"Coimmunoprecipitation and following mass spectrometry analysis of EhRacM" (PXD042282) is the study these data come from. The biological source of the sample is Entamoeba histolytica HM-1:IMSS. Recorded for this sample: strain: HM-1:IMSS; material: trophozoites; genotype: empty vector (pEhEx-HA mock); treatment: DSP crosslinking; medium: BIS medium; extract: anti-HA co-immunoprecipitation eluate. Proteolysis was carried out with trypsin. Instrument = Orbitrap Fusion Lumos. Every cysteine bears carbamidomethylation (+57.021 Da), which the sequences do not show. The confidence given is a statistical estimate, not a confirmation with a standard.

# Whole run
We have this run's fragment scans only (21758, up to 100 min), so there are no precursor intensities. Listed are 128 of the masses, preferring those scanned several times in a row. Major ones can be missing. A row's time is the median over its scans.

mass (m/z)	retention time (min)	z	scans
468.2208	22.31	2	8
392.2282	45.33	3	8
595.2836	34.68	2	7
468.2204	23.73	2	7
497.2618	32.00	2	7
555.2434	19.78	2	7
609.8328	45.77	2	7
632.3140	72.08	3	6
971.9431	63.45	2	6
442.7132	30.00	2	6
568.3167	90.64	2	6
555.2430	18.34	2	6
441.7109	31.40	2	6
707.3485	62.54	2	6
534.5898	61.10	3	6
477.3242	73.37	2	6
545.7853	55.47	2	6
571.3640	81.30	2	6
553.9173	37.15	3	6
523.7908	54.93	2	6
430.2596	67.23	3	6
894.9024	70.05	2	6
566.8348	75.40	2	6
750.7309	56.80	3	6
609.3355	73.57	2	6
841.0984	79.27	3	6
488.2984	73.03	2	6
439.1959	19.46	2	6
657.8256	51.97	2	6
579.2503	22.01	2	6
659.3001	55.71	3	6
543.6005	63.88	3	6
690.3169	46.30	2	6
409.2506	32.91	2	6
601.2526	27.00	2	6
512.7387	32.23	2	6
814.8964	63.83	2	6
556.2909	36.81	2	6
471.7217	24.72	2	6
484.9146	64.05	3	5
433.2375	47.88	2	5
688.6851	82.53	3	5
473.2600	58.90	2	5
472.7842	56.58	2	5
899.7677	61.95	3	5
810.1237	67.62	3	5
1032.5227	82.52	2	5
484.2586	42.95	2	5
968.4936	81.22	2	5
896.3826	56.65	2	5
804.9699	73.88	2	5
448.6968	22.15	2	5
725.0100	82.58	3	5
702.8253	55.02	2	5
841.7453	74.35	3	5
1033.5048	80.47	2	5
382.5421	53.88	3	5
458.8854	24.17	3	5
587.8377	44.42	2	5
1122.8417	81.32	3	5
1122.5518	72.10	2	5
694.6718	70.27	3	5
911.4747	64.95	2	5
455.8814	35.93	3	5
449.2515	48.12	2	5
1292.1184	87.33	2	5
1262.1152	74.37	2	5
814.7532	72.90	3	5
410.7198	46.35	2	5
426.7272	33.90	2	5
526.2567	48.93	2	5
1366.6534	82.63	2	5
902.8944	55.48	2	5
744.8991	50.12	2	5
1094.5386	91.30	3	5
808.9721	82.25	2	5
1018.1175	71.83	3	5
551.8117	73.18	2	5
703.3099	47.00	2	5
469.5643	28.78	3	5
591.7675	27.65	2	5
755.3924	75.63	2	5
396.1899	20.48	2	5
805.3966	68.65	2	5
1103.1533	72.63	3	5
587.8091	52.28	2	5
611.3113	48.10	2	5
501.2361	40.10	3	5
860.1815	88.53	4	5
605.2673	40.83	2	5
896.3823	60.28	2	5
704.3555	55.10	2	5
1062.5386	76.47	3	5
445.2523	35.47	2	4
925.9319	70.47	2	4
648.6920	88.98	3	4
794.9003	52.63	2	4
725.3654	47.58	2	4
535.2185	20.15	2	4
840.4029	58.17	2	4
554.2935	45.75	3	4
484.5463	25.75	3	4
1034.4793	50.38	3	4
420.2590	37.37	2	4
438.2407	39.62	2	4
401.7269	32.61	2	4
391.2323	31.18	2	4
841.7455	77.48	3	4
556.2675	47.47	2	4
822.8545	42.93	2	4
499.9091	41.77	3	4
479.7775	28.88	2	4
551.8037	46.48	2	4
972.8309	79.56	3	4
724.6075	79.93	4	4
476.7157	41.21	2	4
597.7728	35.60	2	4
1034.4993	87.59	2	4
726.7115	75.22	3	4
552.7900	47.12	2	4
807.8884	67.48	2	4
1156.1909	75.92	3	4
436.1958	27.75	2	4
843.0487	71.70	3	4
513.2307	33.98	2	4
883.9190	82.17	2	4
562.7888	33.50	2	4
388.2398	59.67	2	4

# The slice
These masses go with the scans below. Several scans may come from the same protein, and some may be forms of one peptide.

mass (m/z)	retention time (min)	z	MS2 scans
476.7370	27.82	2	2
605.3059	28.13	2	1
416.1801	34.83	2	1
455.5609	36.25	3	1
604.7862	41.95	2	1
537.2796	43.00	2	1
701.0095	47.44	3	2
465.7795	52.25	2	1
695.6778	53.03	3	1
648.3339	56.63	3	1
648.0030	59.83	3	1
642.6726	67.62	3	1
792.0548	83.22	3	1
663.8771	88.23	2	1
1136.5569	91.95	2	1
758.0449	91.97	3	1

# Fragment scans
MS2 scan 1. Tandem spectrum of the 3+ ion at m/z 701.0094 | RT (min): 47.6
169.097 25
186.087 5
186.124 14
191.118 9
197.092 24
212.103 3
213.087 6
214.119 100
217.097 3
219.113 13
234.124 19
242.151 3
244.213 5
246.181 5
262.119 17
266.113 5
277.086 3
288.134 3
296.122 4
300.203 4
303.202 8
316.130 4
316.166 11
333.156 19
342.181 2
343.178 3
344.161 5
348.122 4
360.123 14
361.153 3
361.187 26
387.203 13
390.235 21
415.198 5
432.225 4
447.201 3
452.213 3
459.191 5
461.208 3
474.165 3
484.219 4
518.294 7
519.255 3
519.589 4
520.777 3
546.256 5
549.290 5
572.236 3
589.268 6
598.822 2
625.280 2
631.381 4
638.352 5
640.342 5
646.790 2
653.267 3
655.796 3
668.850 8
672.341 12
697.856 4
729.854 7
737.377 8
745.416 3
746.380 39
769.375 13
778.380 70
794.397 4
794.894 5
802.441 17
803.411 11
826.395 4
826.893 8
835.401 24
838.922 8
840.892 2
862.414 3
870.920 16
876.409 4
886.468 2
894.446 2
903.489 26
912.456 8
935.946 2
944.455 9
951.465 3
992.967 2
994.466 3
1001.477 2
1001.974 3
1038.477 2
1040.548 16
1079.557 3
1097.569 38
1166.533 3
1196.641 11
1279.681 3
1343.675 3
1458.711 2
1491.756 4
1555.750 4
Best hit: VNFANPDM[+15.9949]VGHTGNIQSGVK
How sure: 99%
From: phosphoglycerate mutase (2,3-diphosphoglycerate-independent) (EHI_050940, C4LTW4)
Peak assignments: 246.181 y2; 303.202 y3; 390.235 y4; 518.294 y5; 631.381 y6; 745.416 y7; 802.441 y8; 903.489 y9; 1040.548 y10; 520.777 y10^2; 1097.569 y11; 549.290 y11^2; 1196.641 y12; 598.822 y12^2; 1343.675 y13; 672.341 y13^2; 1458.711 y14; 729.854 y14^2; 1555.750 y15; 778.380 y15^2; 835.401 y16^2; 870.920 y17^2; 944.455 y18^2; 1001.477 y19^2; 214.119 b2; 361.187 b3; 432.225 b4; 886.468 y9-17; 1079.557 y11-18; 1279.681 y13-64; 640.342 y13-64^2; 697.856 y14-64^2; 1491.756 y15-64; 746.380 y15-64^2; 769.375 y15-18^2; 826.395 y16-18^2; 826.893 y16-17^2; 838.922 y17-64^2; 862.414 y17-17^2; 912.456 y18-64^2; 935.946 y18-17^2; 992.967 y19-17^2; 197.092 b2-17; 343.178 b3-18; 344.161 b3-17; 415.198 b4-17; 186.124 a2; 186.087 AN internal; 191.118 FA-28 internal; 212.103 NP internal; 213.087 PD internal; 219.113 FA internal; 234.124 NF-28 internal; 242.151 IQ internal; 262.119 NF internal; 333.156 NFA internal; 360.123 PDM[+15.9949] internal; 447.201 NFAN internal; 459.191 PDM[+15.9949]V internal; 474.165 NPDM[+15.9949] internal; 653.267 PDM[+15.9949]VGH internal; 1001.974 y19^2 iso1

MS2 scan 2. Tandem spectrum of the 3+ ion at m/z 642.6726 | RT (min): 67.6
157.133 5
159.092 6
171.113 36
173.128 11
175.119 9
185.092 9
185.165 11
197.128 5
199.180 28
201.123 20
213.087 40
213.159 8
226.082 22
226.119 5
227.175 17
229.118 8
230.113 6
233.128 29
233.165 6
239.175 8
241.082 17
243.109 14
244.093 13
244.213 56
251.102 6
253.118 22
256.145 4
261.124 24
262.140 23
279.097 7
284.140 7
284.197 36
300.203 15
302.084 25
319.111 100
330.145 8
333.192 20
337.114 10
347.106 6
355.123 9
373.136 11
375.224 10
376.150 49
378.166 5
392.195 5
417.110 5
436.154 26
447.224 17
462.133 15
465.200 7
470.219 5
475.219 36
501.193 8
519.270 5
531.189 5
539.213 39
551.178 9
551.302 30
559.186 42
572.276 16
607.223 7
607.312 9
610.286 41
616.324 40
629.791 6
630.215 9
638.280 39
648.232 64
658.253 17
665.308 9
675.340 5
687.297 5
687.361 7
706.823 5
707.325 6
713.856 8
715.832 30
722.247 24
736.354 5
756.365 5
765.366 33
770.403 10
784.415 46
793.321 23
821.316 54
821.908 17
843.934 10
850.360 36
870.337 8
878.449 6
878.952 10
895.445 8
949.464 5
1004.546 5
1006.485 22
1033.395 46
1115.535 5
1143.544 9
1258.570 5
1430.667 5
Best hit: GILLVTADHGNVETMLDK
How sure: 99%
From: phosphoglycerate mutase (2,3-diphosphoglycerate-independent) (EHI_050940, C4LTW4)
Peak assignments: 262.140 y2; 375.224 y3; 607.312 y5; 736.354 y6; 949.464 y8; 1006.485 y9; 1143.544 y10; 572.276 y10^2; 1258.570 y11; 629.791 y11^2; 665.308 y12^2; 1430.667 y13; 715.832 y13^2; 765.366 y14^2; 821.908 y15^2; 878.449 y16^2; 171.113 b2; 284.197 b3; 706.823 y13-18^2; 707.325 y13-17^2; 756.365 y14-18^2; 878.952 y16^2 iso1

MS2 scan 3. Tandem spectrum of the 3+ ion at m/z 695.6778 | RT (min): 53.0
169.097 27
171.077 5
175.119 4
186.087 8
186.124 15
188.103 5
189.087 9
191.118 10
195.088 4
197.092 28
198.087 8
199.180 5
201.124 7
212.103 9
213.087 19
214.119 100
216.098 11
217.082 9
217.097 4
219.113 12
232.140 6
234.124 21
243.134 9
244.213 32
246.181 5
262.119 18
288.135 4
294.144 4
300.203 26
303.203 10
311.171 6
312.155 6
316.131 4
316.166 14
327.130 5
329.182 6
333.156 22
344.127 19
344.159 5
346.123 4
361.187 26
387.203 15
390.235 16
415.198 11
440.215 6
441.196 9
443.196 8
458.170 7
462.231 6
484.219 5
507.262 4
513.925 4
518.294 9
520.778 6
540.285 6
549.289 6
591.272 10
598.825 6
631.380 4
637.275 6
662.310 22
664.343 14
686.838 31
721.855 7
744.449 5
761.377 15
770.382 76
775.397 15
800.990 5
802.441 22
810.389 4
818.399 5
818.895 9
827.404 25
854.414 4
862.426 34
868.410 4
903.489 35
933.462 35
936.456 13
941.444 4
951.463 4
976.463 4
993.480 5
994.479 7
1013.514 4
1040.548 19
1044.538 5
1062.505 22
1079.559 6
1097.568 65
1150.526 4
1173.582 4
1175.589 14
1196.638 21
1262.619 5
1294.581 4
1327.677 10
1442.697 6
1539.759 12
Compared with scan 1, the neutral mass is about 15.99 Da lighter. Recurring here: scan 1's y8, y9, y10, y10^2, y11, y11^2, y12 and y12^2. Shifted by that mass, divided by the ion's charge: scan 1's y13 to 1327.677, y13^2 to 664.343, y14 to 1442.697, y14^2 to 721.855, y15 to 1539.759.
Best hit: VNFANPDMVGHTGNIQSGVK
How sure: 99%
From: phosphoglycerate mutase (2,3-diphosphoglycerate-independent) (EHI_050940, C4LTW4)
Peak assignments: 246.181 y2; 303.203 y3; 390.235 y4; 518.294 y5; 631.380 y6; 802.441 y8; 903.489 y9; 1040.548 y10; 520.778 y10^2; 1097.568 y11; 549.289 y11^2; 1196.638 y12; 598.825 y12^2; 1327.677 y13; 664.343 y13^2; 1442.697 y14; 721.855 y14^2; 1539.759 y15; 770.382 y15^2; 827.404 y16^2; 936.456 y18^2; 993.480 y19^2; 214.119 b2; 361.187 b3; 1079.559 y11-18; 540.285 y11-18^2; 761.377 y15-18^2; 818.399 y16-18^2; 818.895 y16-17^2; 854.414 y17-17^2; 197.092 b2-17; 344.159 b3-17; 415.198 b4-17; 186.124 a2; 186.087 AN internal; 188.103 QS-28 internal; 191.118 FA-28 internal; 195.088 GH internal; 198.087 QS-18 internal; 212.103 NP internal; 213.087 PD internal; 216.098 QS internal; 219.113 FA internal; 234.124 NF-28 internal; 262.119 NF internal; 288.135 MVG internal; 311.171 IQS-18 internal; 327.130 NPD internal; 329.182 IQS internal; 333.156 NFA internal; 344.127 PDM internal; 443.196 PDMV internal; 458.170 NPDM internal; 637.275 PDMVGH internal

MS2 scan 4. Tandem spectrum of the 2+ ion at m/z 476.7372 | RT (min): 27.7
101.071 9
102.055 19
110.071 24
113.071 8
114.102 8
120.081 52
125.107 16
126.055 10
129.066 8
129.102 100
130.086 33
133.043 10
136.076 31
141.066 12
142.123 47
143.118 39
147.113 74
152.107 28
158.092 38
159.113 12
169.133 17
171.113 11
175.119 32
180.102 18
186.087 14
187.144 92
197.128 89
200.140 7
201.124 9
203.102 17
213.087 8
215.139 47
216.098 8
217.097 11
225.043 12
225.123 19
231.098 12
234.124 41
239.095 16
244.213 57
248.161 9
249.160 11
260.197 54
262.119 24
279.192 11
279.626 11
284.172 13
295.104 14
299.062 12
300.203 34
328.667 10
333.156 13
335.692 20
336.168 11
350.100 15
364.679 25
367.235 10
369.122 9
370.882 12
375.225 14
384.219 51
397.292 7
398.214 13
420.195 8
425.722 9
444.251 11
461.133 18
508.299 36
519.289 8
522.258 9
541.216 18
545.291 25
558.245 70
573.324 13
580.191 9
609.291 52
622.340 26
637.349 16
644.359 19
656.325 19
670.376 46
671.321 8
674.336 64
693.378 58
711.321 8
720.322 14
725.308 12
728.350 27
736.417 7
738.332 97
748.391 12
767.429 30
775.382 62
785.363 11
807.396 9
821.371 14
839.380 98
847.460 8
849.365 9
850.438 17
Best hit: LTESM[+15.9949]DLK
How sure: 99%
From: Signal peptidase, putative (EHI_031250, C4M4K7)
Peak assignments: 147.113 y1; 260.197 y2; 375.225 y3; 522.258 y4; 609.291 y5; 738.332 y6; 839.380 y7; 420.195 y7^2; 215.139 b2; 129.102 y1-18; 130.086 y1-17; 545.291 y5-64; 674.336 y6-64; 720.322 y6-18; 775.382 y7-64; 821.371 y7-18; 197.128 b2-18; 187.144 a2; 350.100 SM[+15.9949]D internal; 102.055 imm E

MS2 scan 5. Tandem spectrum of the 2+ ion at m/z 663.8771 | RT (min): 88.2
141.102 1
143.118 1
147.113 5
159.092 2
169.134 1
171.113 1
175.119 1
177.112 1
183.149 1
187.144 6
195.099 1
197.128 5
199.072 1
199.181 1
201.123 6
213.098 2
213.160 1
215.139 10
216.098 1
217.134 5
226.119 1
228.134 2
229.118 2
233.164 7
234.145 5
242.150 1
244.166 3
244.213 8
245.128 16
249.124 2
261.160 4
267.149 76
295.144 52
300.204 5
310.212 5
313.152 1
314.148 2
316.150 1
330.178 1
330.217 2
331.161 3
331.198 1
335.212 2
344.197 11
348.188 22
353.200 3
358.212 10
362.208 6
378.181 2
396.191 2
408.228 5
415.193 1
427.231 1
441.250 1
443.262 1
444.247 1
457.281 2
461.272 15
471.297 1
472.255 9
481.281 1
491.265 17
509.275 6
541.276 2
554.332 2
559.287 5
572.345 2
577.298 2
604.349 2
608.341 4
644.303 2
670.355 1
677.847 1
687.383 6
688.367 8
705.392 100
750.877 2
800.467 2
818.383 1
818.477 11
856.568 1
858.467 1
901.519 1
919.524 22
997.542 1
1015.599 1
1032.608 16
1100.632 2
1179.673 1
Best hit: FFITIPFINSK
How sure: 99%
From: Signal peptidase, putative (EHI_031250, C4M4K7)
Peak assignments: 147.113 y1; 234.145 y2; 348.188 y3; 461.272 y4; 608.341 y5; 705.392 y6; 353.200 y6^2; 818.477 y7; 919.524 y8; 1032.608 y9; 1179.673 y10; 295.144 b2; 408.228 b3; 509.275 b4; 330.178 y3-18; 331.161 y3-17; 443.262 y4-18; 444.247 y4-17; 687.383 y6-18; 688.367 y6-17; 344.197 y6-18^2; 800.467 y7-18; 901.519 y8-18; 491.265 b4-18; 604.349 b5-18; 267.149 a2; 481.281 a4; 187.144 IT-28 internal; 197.128 IT-18 internal; 215.139 IT internal; 217.134 PF-28 internal; 228.134 IN internal; 233.164 FI-28 internal; 245.128 PF internal; 261.160 FI internal; 358.212 IPF internal; 362.208 FIT internal; 471.297 IPFI internal; 472.255 PFIN internal; 559.287 PFINS internal

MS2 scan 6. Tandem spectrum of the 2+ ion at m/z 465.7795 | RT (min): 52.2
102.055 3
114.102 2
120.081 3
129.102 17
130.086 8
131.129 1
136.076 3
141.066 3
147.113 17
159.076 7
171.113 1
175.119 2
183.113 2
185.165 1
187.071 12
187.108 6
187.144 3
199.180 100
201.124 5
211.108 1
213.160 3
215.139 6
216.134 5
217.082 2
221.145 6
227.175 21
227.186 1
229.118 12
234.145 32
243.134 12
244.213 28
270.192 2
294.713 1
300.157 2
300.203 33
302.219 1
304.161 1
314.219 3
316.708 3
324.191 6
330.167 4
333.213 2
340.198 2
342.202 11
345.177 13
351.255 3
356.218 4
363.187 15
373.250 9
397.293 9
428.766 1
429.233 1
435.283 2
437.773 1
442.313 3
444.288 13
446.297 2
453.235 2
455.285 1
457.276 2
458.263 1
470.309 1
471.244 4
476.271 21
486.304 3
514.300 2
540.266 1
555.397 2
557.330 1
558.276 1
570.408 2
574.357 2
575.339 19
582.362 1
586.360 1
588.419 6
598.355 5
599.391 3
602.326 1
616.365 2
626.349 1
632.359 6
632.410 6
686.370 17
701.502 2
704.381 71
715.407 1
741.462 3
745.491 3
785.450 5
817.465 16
Best hit: LIEVLESK
How sure: 99%
From: phosphoglycerate mutase (2,3-diphosphoglycerate-independent) (EHI_050940, C4LTW4)
Peak assignments: 147.113 y1; 234.145 y2; 363.187 y3; 476.271 y4; 575.339 y5; 704.381 y6; 817.465 y7; 227.175 b2; 356.218 b3; 455.285 b4; 129.102 y1-18; 130.086 y1-17; 216.134 y2-18; 345.177 y3-18; 458.263 y4-18; 557.330 y5-18; 686.370 y6-18; 199.180 a2; 185.165 VL-28 internal; 201.124 EV-28 internal; 211.108 EV-18 internal; 213.160 VL internal; 215.139 IE-28 internal; 217.082 ES internal; 229.118 EV internal; 243.134 IE internal; 324.191 IEV-18 internal; 330.167 LES internal; 342.202 IEV internal; 429.233 VLES internal; 471.244 EVLE internal; 102.055 imm E

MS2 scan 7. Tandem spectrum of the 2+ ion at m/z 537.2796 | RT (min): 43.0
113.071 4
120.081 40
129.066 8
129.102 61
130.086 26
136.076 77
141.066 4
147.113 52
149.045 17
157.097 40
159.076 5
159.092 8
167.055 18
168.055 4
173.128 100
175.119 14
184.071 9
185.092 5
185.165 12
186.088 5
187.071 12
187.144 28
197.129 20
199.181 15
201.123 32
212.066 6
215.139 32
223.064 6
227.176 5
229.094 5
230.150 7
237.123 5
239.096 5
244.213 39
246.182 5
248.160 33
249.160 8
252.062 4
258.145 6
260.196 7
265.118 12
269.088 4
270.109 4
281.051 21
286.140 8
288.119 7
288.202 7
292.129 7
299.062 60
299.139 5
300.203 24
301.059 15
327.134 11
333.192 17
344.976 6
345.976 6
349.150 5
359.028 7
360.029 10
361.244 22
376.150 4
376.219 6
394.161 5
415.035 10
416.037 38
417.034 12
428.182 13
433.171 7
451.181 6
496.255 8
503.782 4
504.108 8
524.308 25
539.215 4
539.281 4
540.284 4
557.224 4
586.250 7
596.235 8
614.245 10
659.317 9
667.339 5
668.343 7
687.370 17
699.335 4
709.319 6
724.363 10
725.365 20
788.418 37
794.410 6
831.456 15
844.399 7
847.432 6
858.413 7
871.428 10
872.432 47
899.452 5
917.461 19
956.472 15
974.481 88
Best hit: VGETYYITK
How sure: 99%
From: Replication factor A protein 1, putative (EHI_062980, C4M8G6)
Peak assignments: 147.113 y1; 248.160 y2; 361.244 y3; 524.308 y4; 687.370 y5; 788.418 y6; 917.461 y7; 974.481 y8; 157.097 b2; 286.140 b3; 130.086 y1-17; 230.150 y2-18; 899.452 y7-18; 956.472 y8-18; 129.102 a2; 258.145 a3; 270.109 GET-18 internal; 288.119 GET internal; 376.150 ETY-18 internal; 394.161 ETY internal; 428.182 TYY internal; 451.181 GETY internal; 557.224 ETYY internal; 136.076 imm Y

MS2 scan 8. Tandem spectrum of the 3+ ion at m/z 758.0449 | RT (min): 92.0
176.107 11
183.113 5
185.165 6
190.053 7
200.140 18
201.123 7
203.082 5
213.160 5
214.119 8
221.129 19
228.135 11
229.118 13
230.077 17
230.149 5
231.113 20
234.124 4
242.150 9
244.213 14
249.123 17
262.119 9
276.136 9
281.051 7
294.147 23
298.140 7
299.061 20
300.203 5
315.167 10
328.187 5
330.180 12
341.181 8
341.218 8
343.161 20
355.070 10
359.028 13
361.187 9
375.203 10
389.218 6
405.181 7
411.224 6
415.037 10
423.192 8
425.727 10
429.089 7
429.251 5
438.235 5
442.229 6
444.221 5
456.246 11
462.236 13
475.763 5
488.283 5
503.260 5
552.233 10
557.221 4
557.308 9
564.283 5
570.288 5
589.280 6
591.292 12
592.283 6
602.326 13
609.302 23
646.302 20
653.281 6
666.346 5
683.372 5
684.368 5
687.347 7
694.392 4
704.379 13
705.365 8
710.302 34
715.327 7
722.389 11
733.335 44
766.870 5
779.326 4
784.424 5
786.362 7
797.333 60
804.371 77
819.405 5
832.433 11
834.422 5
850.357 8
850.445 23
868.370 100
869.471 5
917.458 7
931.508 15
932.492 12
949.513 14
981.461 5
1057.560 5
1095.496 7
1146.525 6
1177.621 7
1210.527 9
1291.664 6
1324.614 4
Best hit: FTVNFIQVLDNIASGTEEM[+15.9949]K
How sure: 99%
From: Replication factor A protein 1, putative (EHI_062980, C4M8G6)
Peak assignments: 294.147 y2; 423.192 y3; 552.233 y4; 653.281 y5; 710.302 y6; 797.333 y7; 868.370 y8; 981.461 y9; 1095.496 y10; 1210.527 y11; 249.123 b2; 462.236 b4; 609.302 b5; 722.389 b6; 850.445 b7; 949.513 b8; 1177.621 b10; 1291.664 b11; 230.149 y2-64; 276.136 y2-18; 405.181 y3-18; 589.280 y5-64; 646.302 y6-64; 733.335 y7-64; 779.326 y7-18; 804.371 y8-64; 850.357 y8-18; 917.458 y9-64; 1146.525 y11-64; 766.870 y14-18^2; 231.113 b2-18; 330.180 b3-18; 444.221 b4-18; 591.292 b5-18; 592.283 b5-17; 704.379 b6-18; 705.365 b6-17; 832.433 b7-18; 931.508 b8-18; 932.492 b8-17; 221.129 a2; 694.392 a6; 183.113 TV-18 internal; 185.165 VL-28 internal; 200.140 QV-28 internal; 201.123 TV internal; 213.160 VL internal; 214.119 VN internal; 228.135 QV internal; 229.118 LD internal; 230.077 DN internal; 234.124 NF-28 internal; 242.150 IQ internal; 262.119 NF internal; 315.167 TVN internal; 328.187 VLD internal; 341.218 IQV internal; 343.161 LDN internal; 361.187 VNF internal; 375.203 NFI internal; 389.218 FIQ internal; 442.229 VLDN internal; 456.246 QVLD internal; 488.283 FIQV internal; 503.260 NFIQ internal

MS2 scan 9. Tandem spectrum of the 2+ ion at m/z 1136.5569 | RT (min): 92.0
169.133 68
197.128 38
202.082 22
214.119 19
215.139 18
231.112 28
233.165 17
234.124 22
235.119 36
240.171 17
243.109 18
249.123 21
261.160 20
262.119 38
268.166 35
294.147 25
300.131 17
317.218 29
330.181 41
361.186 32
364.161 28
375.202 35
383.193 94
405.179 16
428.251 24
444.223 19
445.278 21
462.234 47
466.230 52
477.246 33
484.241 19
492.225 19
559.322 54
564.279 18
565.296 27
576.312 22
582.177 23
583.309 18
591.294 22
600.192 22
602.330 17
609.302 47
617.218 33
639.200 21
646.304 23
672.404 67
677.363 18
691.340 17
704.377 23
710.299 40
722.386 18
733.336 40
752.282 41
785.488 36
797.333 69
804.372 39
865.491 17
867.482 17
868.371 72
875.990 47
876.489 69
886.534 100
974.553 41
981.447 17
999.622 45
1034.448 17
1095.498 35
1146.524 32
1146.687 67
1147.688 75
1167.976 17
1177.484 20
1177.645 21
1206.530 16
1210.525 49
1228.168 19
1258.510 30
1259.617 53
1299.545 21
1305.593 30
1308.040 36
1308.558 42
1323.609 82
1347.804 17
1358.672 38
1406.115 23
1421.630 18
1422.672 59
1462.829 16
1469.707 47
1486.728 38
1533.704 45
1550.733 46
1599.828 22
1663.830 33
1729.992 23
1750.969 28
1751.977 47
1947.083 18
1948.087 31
Same neutral mass as scan 8, at another charge and at about the same time. The peaks in common include scan 8's b6, y2, y6, y7, y8, y9, y10 and y11.
Best hit: FTVNFIQVLDNIASGTEEM[+15.9949]K
How sure: 90%
From: Replication factor A protein 1, putative (EHI_062980, C4M8G6)
Peak assignments: 294.147 y2; 710.299 y6; 797.333 y7; 868.371 y8; 981.447 y9; 1095.498 y10; 1210.525 y11; 1323.609 y12; 1422.672 y13; 1550.733 y14; 1663.830 y15; 249.123 b2; 462.234 b4; 609.302 b5; 722.386 b6; 405.179 y3-18; 646.304 y6-64; 733.336 y7-64; 804.372 y8-64; 1146.524 y11-64; 1259.617 y12-64; 1305.593 y12-18; 1358.672 y13-64; 1486.728 y14-64; 1533.704 y14-17; 1599.828 y15-64; 231.112 b2-18; 330.181 b3-18; 444.223 b4-18; 591.294 b5-18; 704.377 b6-18; 361.186 VNF internal; 375.202 NFI internal

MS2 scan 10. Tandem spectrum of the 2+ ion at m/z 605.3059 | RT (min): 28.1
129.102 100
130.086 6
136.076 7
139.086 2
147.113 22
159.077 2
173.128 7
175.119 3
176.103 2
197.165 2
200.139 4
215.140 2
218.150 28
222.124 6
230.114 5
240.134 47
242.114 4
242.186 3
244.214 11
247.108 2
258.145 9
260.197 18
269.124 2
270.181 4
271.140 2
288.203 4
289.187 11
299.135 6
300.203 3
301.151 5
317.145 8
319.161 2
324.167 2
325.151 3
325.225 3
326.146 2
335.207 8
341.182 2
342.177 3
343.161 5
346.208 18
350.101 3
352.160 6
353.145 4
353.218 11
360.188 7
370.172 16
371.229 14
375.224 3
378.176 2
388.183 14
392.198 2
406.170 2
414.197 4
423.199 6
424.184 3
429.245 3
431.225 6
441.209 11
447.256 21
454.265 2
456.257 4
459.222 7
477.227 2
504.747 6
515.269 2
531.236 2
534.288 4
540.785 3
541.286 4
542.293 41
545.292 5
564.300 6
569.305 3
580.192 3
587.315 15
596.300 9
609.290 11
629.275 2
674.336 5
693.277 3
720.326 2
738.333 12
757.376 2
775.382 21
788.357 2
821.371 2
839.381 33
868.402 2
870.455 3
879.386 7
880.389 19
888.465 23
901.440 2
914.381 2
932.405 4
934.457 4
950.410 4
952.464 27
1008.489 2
Relative to scan 4, the neutral mass is about 257.14 Da heavier. Shared peaks include scan 4's y1, y2, y3, y5, y6 and y7.
Best hit: EKLTESM[+15.9949]DLK
How sure: 99%
From: Signal peptidase, putative (EHI_031250, C4M4K7)
Peak assignments: 147.113 y1; 260.197 y2; 375.224 y3; 609.290 y5; 738.333 y6; 839.381 y7; 952.464 y8; 540.785 y9^2; 258.145 b2; 371.229 b3; 950.410 b8; 129.102 y1-18; 130.086 y1-17; 242.186 y2-18; 545.292 y5-64; 674.336 y6-64; 720.326 y6-18; 775.382 y7-64; 821.371 y7-18; 888.465 y8-64; 934.457 y8-18; 240.134 b2-18; 353.218 b3-18; 454.265 b4-18; 932.405 b8-18; 596.300 precursor-18^2; 350.101 SM[+15.9949]D internal; 541.286 y9^2 iso1

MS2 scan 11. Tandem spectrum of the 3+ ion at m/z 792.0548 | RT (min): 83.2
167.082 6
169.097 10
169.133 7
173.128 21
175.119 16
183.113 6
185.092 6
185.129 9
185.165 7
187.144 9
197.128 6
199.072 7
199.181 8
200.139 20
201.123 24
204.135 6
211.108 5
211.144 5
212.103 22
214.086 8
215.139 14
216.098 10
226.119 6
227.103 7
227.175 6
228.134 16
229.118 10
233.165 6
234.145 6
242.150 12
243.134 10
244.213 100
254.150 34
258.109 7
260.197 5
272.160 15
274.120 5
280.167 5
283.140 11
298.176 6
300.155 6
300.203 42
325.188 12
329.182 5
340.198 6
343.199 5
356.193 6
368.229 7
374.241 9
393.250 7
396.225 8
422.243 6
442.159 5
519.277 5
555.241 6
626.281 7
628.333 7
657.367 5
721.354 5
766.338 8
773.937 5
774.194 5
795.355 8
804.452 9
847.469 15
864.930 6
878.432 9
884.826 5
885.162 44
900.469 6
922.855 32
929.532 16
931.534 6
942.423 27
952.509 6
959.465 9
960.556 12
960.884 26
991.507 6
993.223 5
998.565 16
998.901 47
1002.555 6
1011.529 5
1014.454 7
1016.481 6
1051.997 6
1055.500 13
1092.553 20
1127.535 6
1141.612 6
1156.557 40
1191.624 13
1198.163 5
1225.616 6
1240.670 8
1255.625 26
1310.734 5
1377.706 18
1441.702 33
Best hit: ASIADSTSSIWVTIFDEEM[+15.9949]KK
How sure: 99%
From: Replication factor A protein 1, putative (EHI_062980, C4M8G6)
Peak assignments: 422.243 y3; 795.355 y6; 942.423 y7; 1055.500 y8; 1156.557 y9; 1255.625 y10; 1441.702 y11; 721.354 y11^2; 864.930 y14^2; 1016.481 y17^2; 1051.997 y18^2; 272.160 b3; 343.199 b4; 991.507 y8-64; 1092.553 y9-64; 1191.624 y10-64; 1377.706 y11-64; 254.150 b3-18; 325.188 b4-18

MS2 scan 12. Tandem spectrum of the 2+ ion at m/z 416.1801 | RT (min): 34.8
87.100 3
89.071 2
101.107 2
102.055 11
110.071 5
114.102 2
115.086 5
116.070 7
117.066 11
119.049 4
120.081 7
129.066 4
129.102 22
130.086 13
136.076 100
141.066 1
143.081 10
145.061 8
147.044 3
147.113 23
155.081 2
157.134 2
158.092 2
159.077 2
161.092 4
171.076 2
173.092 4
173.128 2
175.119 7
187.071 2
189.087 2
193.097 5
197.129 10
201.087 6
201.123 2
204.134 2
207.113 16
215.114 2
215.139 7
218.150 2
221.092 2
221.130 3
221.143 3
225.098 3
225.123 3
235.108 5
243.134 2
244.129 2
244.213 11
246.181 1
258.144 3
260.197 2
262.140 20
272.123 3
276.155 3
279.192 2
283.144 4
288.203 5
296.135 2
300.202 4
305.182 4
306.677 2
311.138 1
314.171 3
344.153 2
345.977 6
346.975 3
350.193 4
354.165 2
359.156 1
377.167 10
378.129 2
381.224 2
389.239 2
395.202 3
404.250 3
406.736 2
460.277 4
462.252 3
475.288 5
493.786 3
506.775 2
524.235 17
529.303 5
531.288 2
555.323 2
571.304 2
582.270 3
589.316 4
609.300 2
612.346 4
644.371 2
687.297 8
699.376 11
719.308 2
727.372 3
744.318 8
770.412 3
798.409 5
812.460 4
Best hit: SGYFDDK
How sure: 99%
From: phosphoglycerate mutase (2,3-diphosphoglycerate-independent) (EHI_050940, C4LTW4)
Peak assignments: 147.113 y1; 262.140 y2; 377.167 y3; 524.235 y4; 687.297 y5; 344.153 y5^2; 744.318 y6; 145.061 b2; 129.102 y1-18; 130.086 y1-17; 244.129 y2-18; 359.156 y3-18; 117.066 a2; 193.097 GY-28 internal; 221.092 GY internal; 283.144 YF-28 internal; 311.138 YF internal; 378.129 FDD internal; 101.107 imm K; 120.081 imm F; 136.076 imm Y
Likely co-fragmented peptide: YAAEISHAVSAK (3+), giving 218.150 y2; 235.108 b2; 305.182 y3; 404.250 y4; 475.288 y5; 612.346 y6; 699.376 y7; 812.460 y8

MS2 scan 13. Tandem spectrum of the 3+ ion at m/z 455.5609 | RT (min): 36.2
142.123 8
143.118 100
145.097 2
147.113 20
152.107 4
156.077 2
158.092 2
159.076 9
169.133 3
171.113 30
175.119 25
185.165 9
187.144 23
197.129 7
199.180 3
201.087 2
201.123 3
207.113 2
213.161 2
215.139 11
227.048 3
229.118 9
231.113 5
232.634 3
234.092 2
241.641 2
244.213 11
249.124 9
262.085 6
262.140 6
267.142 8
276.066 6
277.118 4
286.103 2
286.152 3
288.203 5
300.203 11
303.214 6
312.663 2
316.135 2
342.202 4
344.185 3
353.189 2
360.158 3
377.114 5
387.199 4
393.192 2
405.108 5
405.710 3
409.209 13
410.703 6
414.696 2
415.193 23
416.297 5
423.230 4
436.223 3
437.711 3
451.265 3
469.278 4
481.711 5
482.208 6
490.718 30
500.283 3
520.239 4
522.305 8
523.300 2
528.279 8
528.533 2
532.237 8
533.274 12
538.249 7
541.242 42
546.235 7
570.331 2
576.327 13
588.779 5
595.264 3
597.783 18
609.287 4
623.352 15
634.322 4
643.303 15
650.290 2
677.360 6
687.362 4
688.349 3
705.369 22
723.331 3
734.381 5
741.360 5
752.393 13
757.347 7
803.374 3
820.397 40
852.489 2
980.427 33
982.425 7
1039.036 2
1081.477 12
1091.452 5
Best hit: AVLTCDECLKR
How sure: 99%
From: phosphoglycerate mutase (2,3-diphosphoglycerate-independent) (EHI_050940, C4LTW4)
Peak assignments: 175.119 y1; 303.214 y2; 416.297 y3; 576.327 y4; 705.369 y5; 353.189 y5^2; 820.397 y6; 410.703 y6^2; 980.427 y7; 490.718 y7^2; 1081.477 y8; 541.242 y8^2; 597.783 y9^2; 171.113 b2; 158.092 y1-17; 687.362 y5-18; 688.349 y5-17; 344.185 y5-18^2; 803.374 y6-17; 481.711 y7-18^2; 482.208 y7-17^2; 532.237 y8-18^2; 588.779 y9-18^2; 143.118 a2; 185.165 VL-28 internal; 187.144 LT-28 internal; 197.129 LT-18 internal; 213.161 VL internal; 215.139 LT internal; 234.092 TC-28 internal; 262.085 TC internal; 276.066 CD internal; 377.114 TCD internal; 405.108 CDE internal
Likely co-fragmented peptide: REEIDNAEFDK (3+), giving 147.113 y1; 262.140 y2; 286.152 b2; 409.209 y3; 415.193 b3; 528.279 b4; 538.249 y4; 609.287 y5; 643.303 b5; 723.331 y6; 757.347 b6

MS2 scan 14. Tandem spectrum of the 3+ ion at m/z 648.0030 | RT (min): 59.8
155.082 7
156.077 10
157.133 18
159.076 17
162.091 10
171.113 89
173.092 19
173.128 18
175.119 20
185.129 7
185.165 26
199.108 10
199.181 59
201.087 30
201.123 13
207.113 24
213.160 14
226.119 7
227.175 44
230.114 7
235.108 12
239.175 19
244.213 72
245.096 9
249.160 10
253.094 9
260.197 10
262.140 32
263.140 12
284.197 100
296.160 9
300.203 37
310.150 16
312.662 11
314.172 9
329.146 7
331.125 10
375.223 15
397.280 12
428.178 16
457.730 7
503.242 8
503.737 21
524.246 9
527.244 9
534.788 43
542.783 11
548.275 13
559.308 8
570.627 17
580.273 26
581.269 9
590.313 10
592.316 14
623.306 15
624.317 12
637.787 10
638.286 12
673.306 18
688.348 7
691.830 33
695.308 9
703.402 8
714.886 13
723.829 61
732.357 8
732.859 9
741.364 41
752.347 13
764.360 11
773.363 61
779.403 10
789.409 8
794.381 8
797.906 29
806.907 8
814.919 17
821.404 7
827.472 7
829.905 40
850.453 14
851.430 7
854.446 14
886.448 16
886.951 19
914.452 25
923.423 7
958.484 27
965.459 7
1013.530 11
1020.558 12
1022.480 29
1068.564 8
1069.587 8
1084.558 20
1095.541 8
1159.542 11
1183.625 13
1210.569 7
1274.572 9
Compared with scan 2, this peptide measures about 15.99 Da heavier. Shared peaks include that scan's b2, b3, y2 and y3. Moved by the same mass: scan 2's y5 to 623.306, y6 to 752.347, y8 to 965.459, y9 to 1022.480, y10 to 1159.542.
Best hit: GILLVTADHGNVETM[+15.9949]LDK
How sure: 99%
From: phosphoglycerate mutase (2,3-diphosphoglycerate-independent) (EHI_050940, C4LTW4)
Peak assignments: 262.140 y2; 375.223 y3; 623.306 y5; 752.347 y6; 965.459 y8; 1022.480 y9; 1159.542 y10; 580.273 y10^2; 1274.572 y11; 637.787 y11^2; 673.306 y12^2; 723.829 y13^2; 773.363 y14^2; 829.905 y15^2; 886.448 y16^2; 171.113 b2; 284.197 b3; 397.280 b4; 559.308 y5-64; 688.348 y6-64; 958.484 y9-64; 1095.541 y10-64; 548.275 y10-64^2; 1210.569 y11-64; 691.830 y13-64^2; 741.364 y14-64^2; 764.360 y14-18^2; 797.906 y15-64^2; 854.446 y16-64^2; 638.286 y11^2 iso1; 886.951 y16^2 iso1

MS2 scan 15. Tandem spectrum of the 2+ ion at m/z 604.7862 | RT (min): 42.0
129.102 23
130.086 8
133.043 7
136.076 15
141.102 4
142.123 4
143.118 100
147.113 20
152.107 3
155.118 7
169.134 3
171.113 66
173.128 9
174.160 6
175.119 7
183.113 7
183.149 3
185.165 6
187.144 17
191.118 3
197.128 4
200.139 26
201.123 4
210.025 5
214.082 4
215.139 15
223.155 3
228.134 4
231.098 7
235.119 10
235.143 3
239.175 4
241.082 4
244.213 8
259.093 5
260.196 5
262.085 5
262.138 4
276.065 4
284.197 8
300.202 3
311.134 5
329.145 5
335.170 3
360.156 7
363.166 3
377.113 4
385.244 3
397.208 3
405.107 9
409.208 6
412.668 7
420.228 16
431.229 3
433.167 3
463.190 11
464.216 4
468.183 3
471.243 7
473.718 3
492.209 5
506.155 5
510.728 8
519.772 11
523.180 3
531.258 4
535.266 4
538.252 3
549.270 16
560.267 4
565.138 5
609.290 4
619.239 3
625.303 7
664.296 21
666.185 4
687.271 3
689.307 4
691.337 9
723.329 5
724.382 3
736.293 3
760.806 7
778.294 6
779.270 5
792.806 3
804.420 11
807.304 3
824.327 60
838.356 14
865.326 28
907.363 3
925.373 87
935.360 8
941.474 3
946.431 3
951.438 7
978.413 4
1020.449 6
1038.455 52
Compared with scan 13, this peptide measures about 156.10 Da lighter. The peaks in common include scan 13's b2. Moved by the same mass: scan 13's y2 to 147.113 (y1 here), y3 to 260.196 (y2 here), y4 to 420.228 (y3 here), y5 to 549.270 (y4 here), y6 to 664.296 (y5 here).
Best hit: AVLTCDECLK
How sure: 99%
From: phosphoglycerate mutase (2,3-diphosphoglycerate-independent) (EHI_050940, C4LTW4)
Peak assignments: 147.113 y1; 260.196 y2; 420.228 y3; 549.270 y4; 664.296 y5; 824.327 y6; 412.668 y6^2; 925.373 y7; 463.190 y7^2; 1038.455 y8; 171.113 b2; 284.197 b3; 385.244 b4; 129.102 y1-18; 130.086 y1-17; 531.258 y4-18; 807.304 y6-17; 907.363 y7-18; 1020.449 y8-18; 510.728 y8-18^2; 560.267 y9-18^2; 143.118 a2; 187.144 LT-28 internal; 197.128 LT-18 internal; 215.139 LT internal; 262.085 TC internal; 276.065 CD internal; 377.113 TCD internal; 405.107 CDE internal; 506.155 TCDE internal; 565.138 CDEC internal; 133.043 imm C(cam)
Likely co-fragmented peptide: EEIDNAEFDK (2+), giving 259.093 b2; 262.138 y2; 409.208 y3; 538.252 y4; 609.290 y5; 723.329 y6; 838.356 y7; 951.438 y8

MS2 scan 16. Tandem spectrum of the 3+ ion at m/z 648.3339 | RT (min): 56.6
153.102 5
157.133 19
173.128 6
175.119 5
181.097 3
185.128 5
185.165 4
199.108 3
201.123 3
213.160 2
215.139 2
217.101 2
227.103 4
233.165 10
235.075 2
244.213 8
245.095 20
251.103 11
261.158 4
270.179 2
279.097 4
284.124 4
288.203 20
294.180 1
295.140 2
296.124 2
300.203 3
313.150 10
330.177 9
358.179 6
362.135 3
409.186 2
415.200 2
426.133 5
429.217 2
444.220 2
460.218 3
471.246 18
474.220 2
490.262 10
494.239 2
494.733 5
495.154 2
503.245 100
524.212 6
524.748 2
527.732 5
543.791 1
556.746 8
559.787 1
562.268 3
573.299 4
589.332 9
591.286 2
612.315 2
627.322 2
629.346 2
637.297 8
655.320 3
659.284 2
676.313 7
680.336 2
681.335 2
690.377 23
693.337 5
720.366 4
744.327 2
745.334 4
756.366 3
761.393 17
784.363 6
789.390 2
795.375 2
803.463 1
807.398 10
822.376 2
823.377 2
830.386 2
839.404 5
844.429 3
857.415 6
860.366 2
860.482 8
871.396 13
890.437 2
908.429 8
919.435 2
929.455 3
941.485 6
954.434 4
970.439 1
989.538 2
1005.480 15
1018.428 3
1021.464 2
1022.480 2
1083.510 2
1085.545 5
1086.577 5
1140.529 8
Best hit: FIQEHTTPEGITVSDLR
How sure: 99%
From: Replication factor A protein 1, putative (EHI_062980, C4M8G6)
Peak assignments: 175.119 y1; 288.203 y2; 490.262 y4; 589.332 y5; 690.377 y6; 803.463 y7; 860.482 y8; 1086.577 y10; 543.791 y10^2; 261.158 b2; 655.320 b5; 756.366 b6; 857.415 b7; 1083.510 b9; 1140.529 b10; 839.404 b7-18; 233.165 a2; 627.322 a5; 284.124 PEG internal
Likely co-fragmented peptide: DYM[+15.9949]SFIDM[+15.9949]SR (2+), giving 279.097 b2; 409.186 y3; 426.133 b3; 524.212 y4; 637.297 y5; 784.363 y6; 871.396 y7; 1018.428 y8

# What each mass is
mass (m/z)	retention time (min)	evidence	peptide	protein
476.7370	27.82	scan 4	LTESM[+15.9949]DLK	Signal peptidase, putative (C4M4K7)
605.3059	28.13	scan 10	EKLTESM[+15.9949]DLK	Signal peptidase, putative (C4M4K7)
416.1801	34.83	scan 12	SGYFDDK	phosphoglycerate mutase (2,3-diphosphoglycerate-independent) (C4LTW4)
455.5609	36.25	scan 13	AVLTCDECLKR	phosphoglycerate mutase (2,3-diphosphoglycerate-independent) (C4LTW4)
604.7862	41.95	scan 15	AVLTCDECLK	phosphoglycerate mutase (2,3-diphosphoglycerate-independent) (C4LTW4)
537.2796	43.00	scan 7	VGETYYITK	Replication factor A protein 1, putative (C4M8G6)
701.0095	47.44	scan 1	VNFANPDM[+15.9949]VGHTGNIQSGVK	phosphoglycerate mutase (2,3-diphosphoglycerate-independent) (C4LTW4)
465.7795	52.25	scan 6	LIEVLESK	phosphoglycerate mutase (2,3-diphosphoglycerate-independent) (C4LTW4)
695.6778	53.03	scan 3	VNFANPDMVGHTGNIQSGVK	phosphoglycerate mutase (2,3-diphosphoglycerate-independent) (C4LTW4)
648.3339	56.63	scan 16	FIQEHTTPEGITVSDLR	Replication factor A protein 1, putative (C4M8G6)
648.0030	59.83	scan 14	GILLVTADHGNVETM[+15.9949]LDK	phosphoglycerate mutase (2,3-diphosphoglycerate-independent) (C4LTW4)
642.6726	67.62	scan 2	GILLVTADHGNVETMLDK	phosphoglycerate mutase (2,3-diphosphoglycerate-independent) (C4LTW4)
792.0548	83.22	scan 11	ASIADSTSSIWVTIFDEEM[+15.9949]KK	Replication factor A protein 1, putative (C4M8G6)
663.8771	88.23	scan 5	FFITIPFINSK	Signal peptidase, putative (C4M4K7)
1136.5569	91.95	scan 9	FTVNFIQVLDNIASGTEEM[+15.9949]K	Replication factor A protein 1, putative (C4M8G6)
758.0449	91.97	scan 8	FTVNFIQVLDNIASGTEEM[+15.9949]K	Replication factor A protein 1, putative (C4M8G6)

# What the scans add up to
- Scans 1, 2, 3, 6, 12, 13, 14 and 15: 6 peptides of phosphoglycerate mutase (2,3-diphosphoglycerate-independent) (EHI_050940, C4LTW4). These scans cover residues 384-390, 420-427, 434-464 and 474-491 of its 555 residues.
- Scans 4, 5 and 10: 3 peptides of Signal peptidase, putative (EHI_031250, C4M4K7). These scans cover residues 34-43 and 104-114 of its 340 residues.
- Scans 7, 8, 9, 11 and 16: 4 peptides of Replication factor A protein 1, putative (EHI_062980, C4M8G6). These scans cover residues 210-218, 371-387, 478-498 and 549-568 of its 588 residues.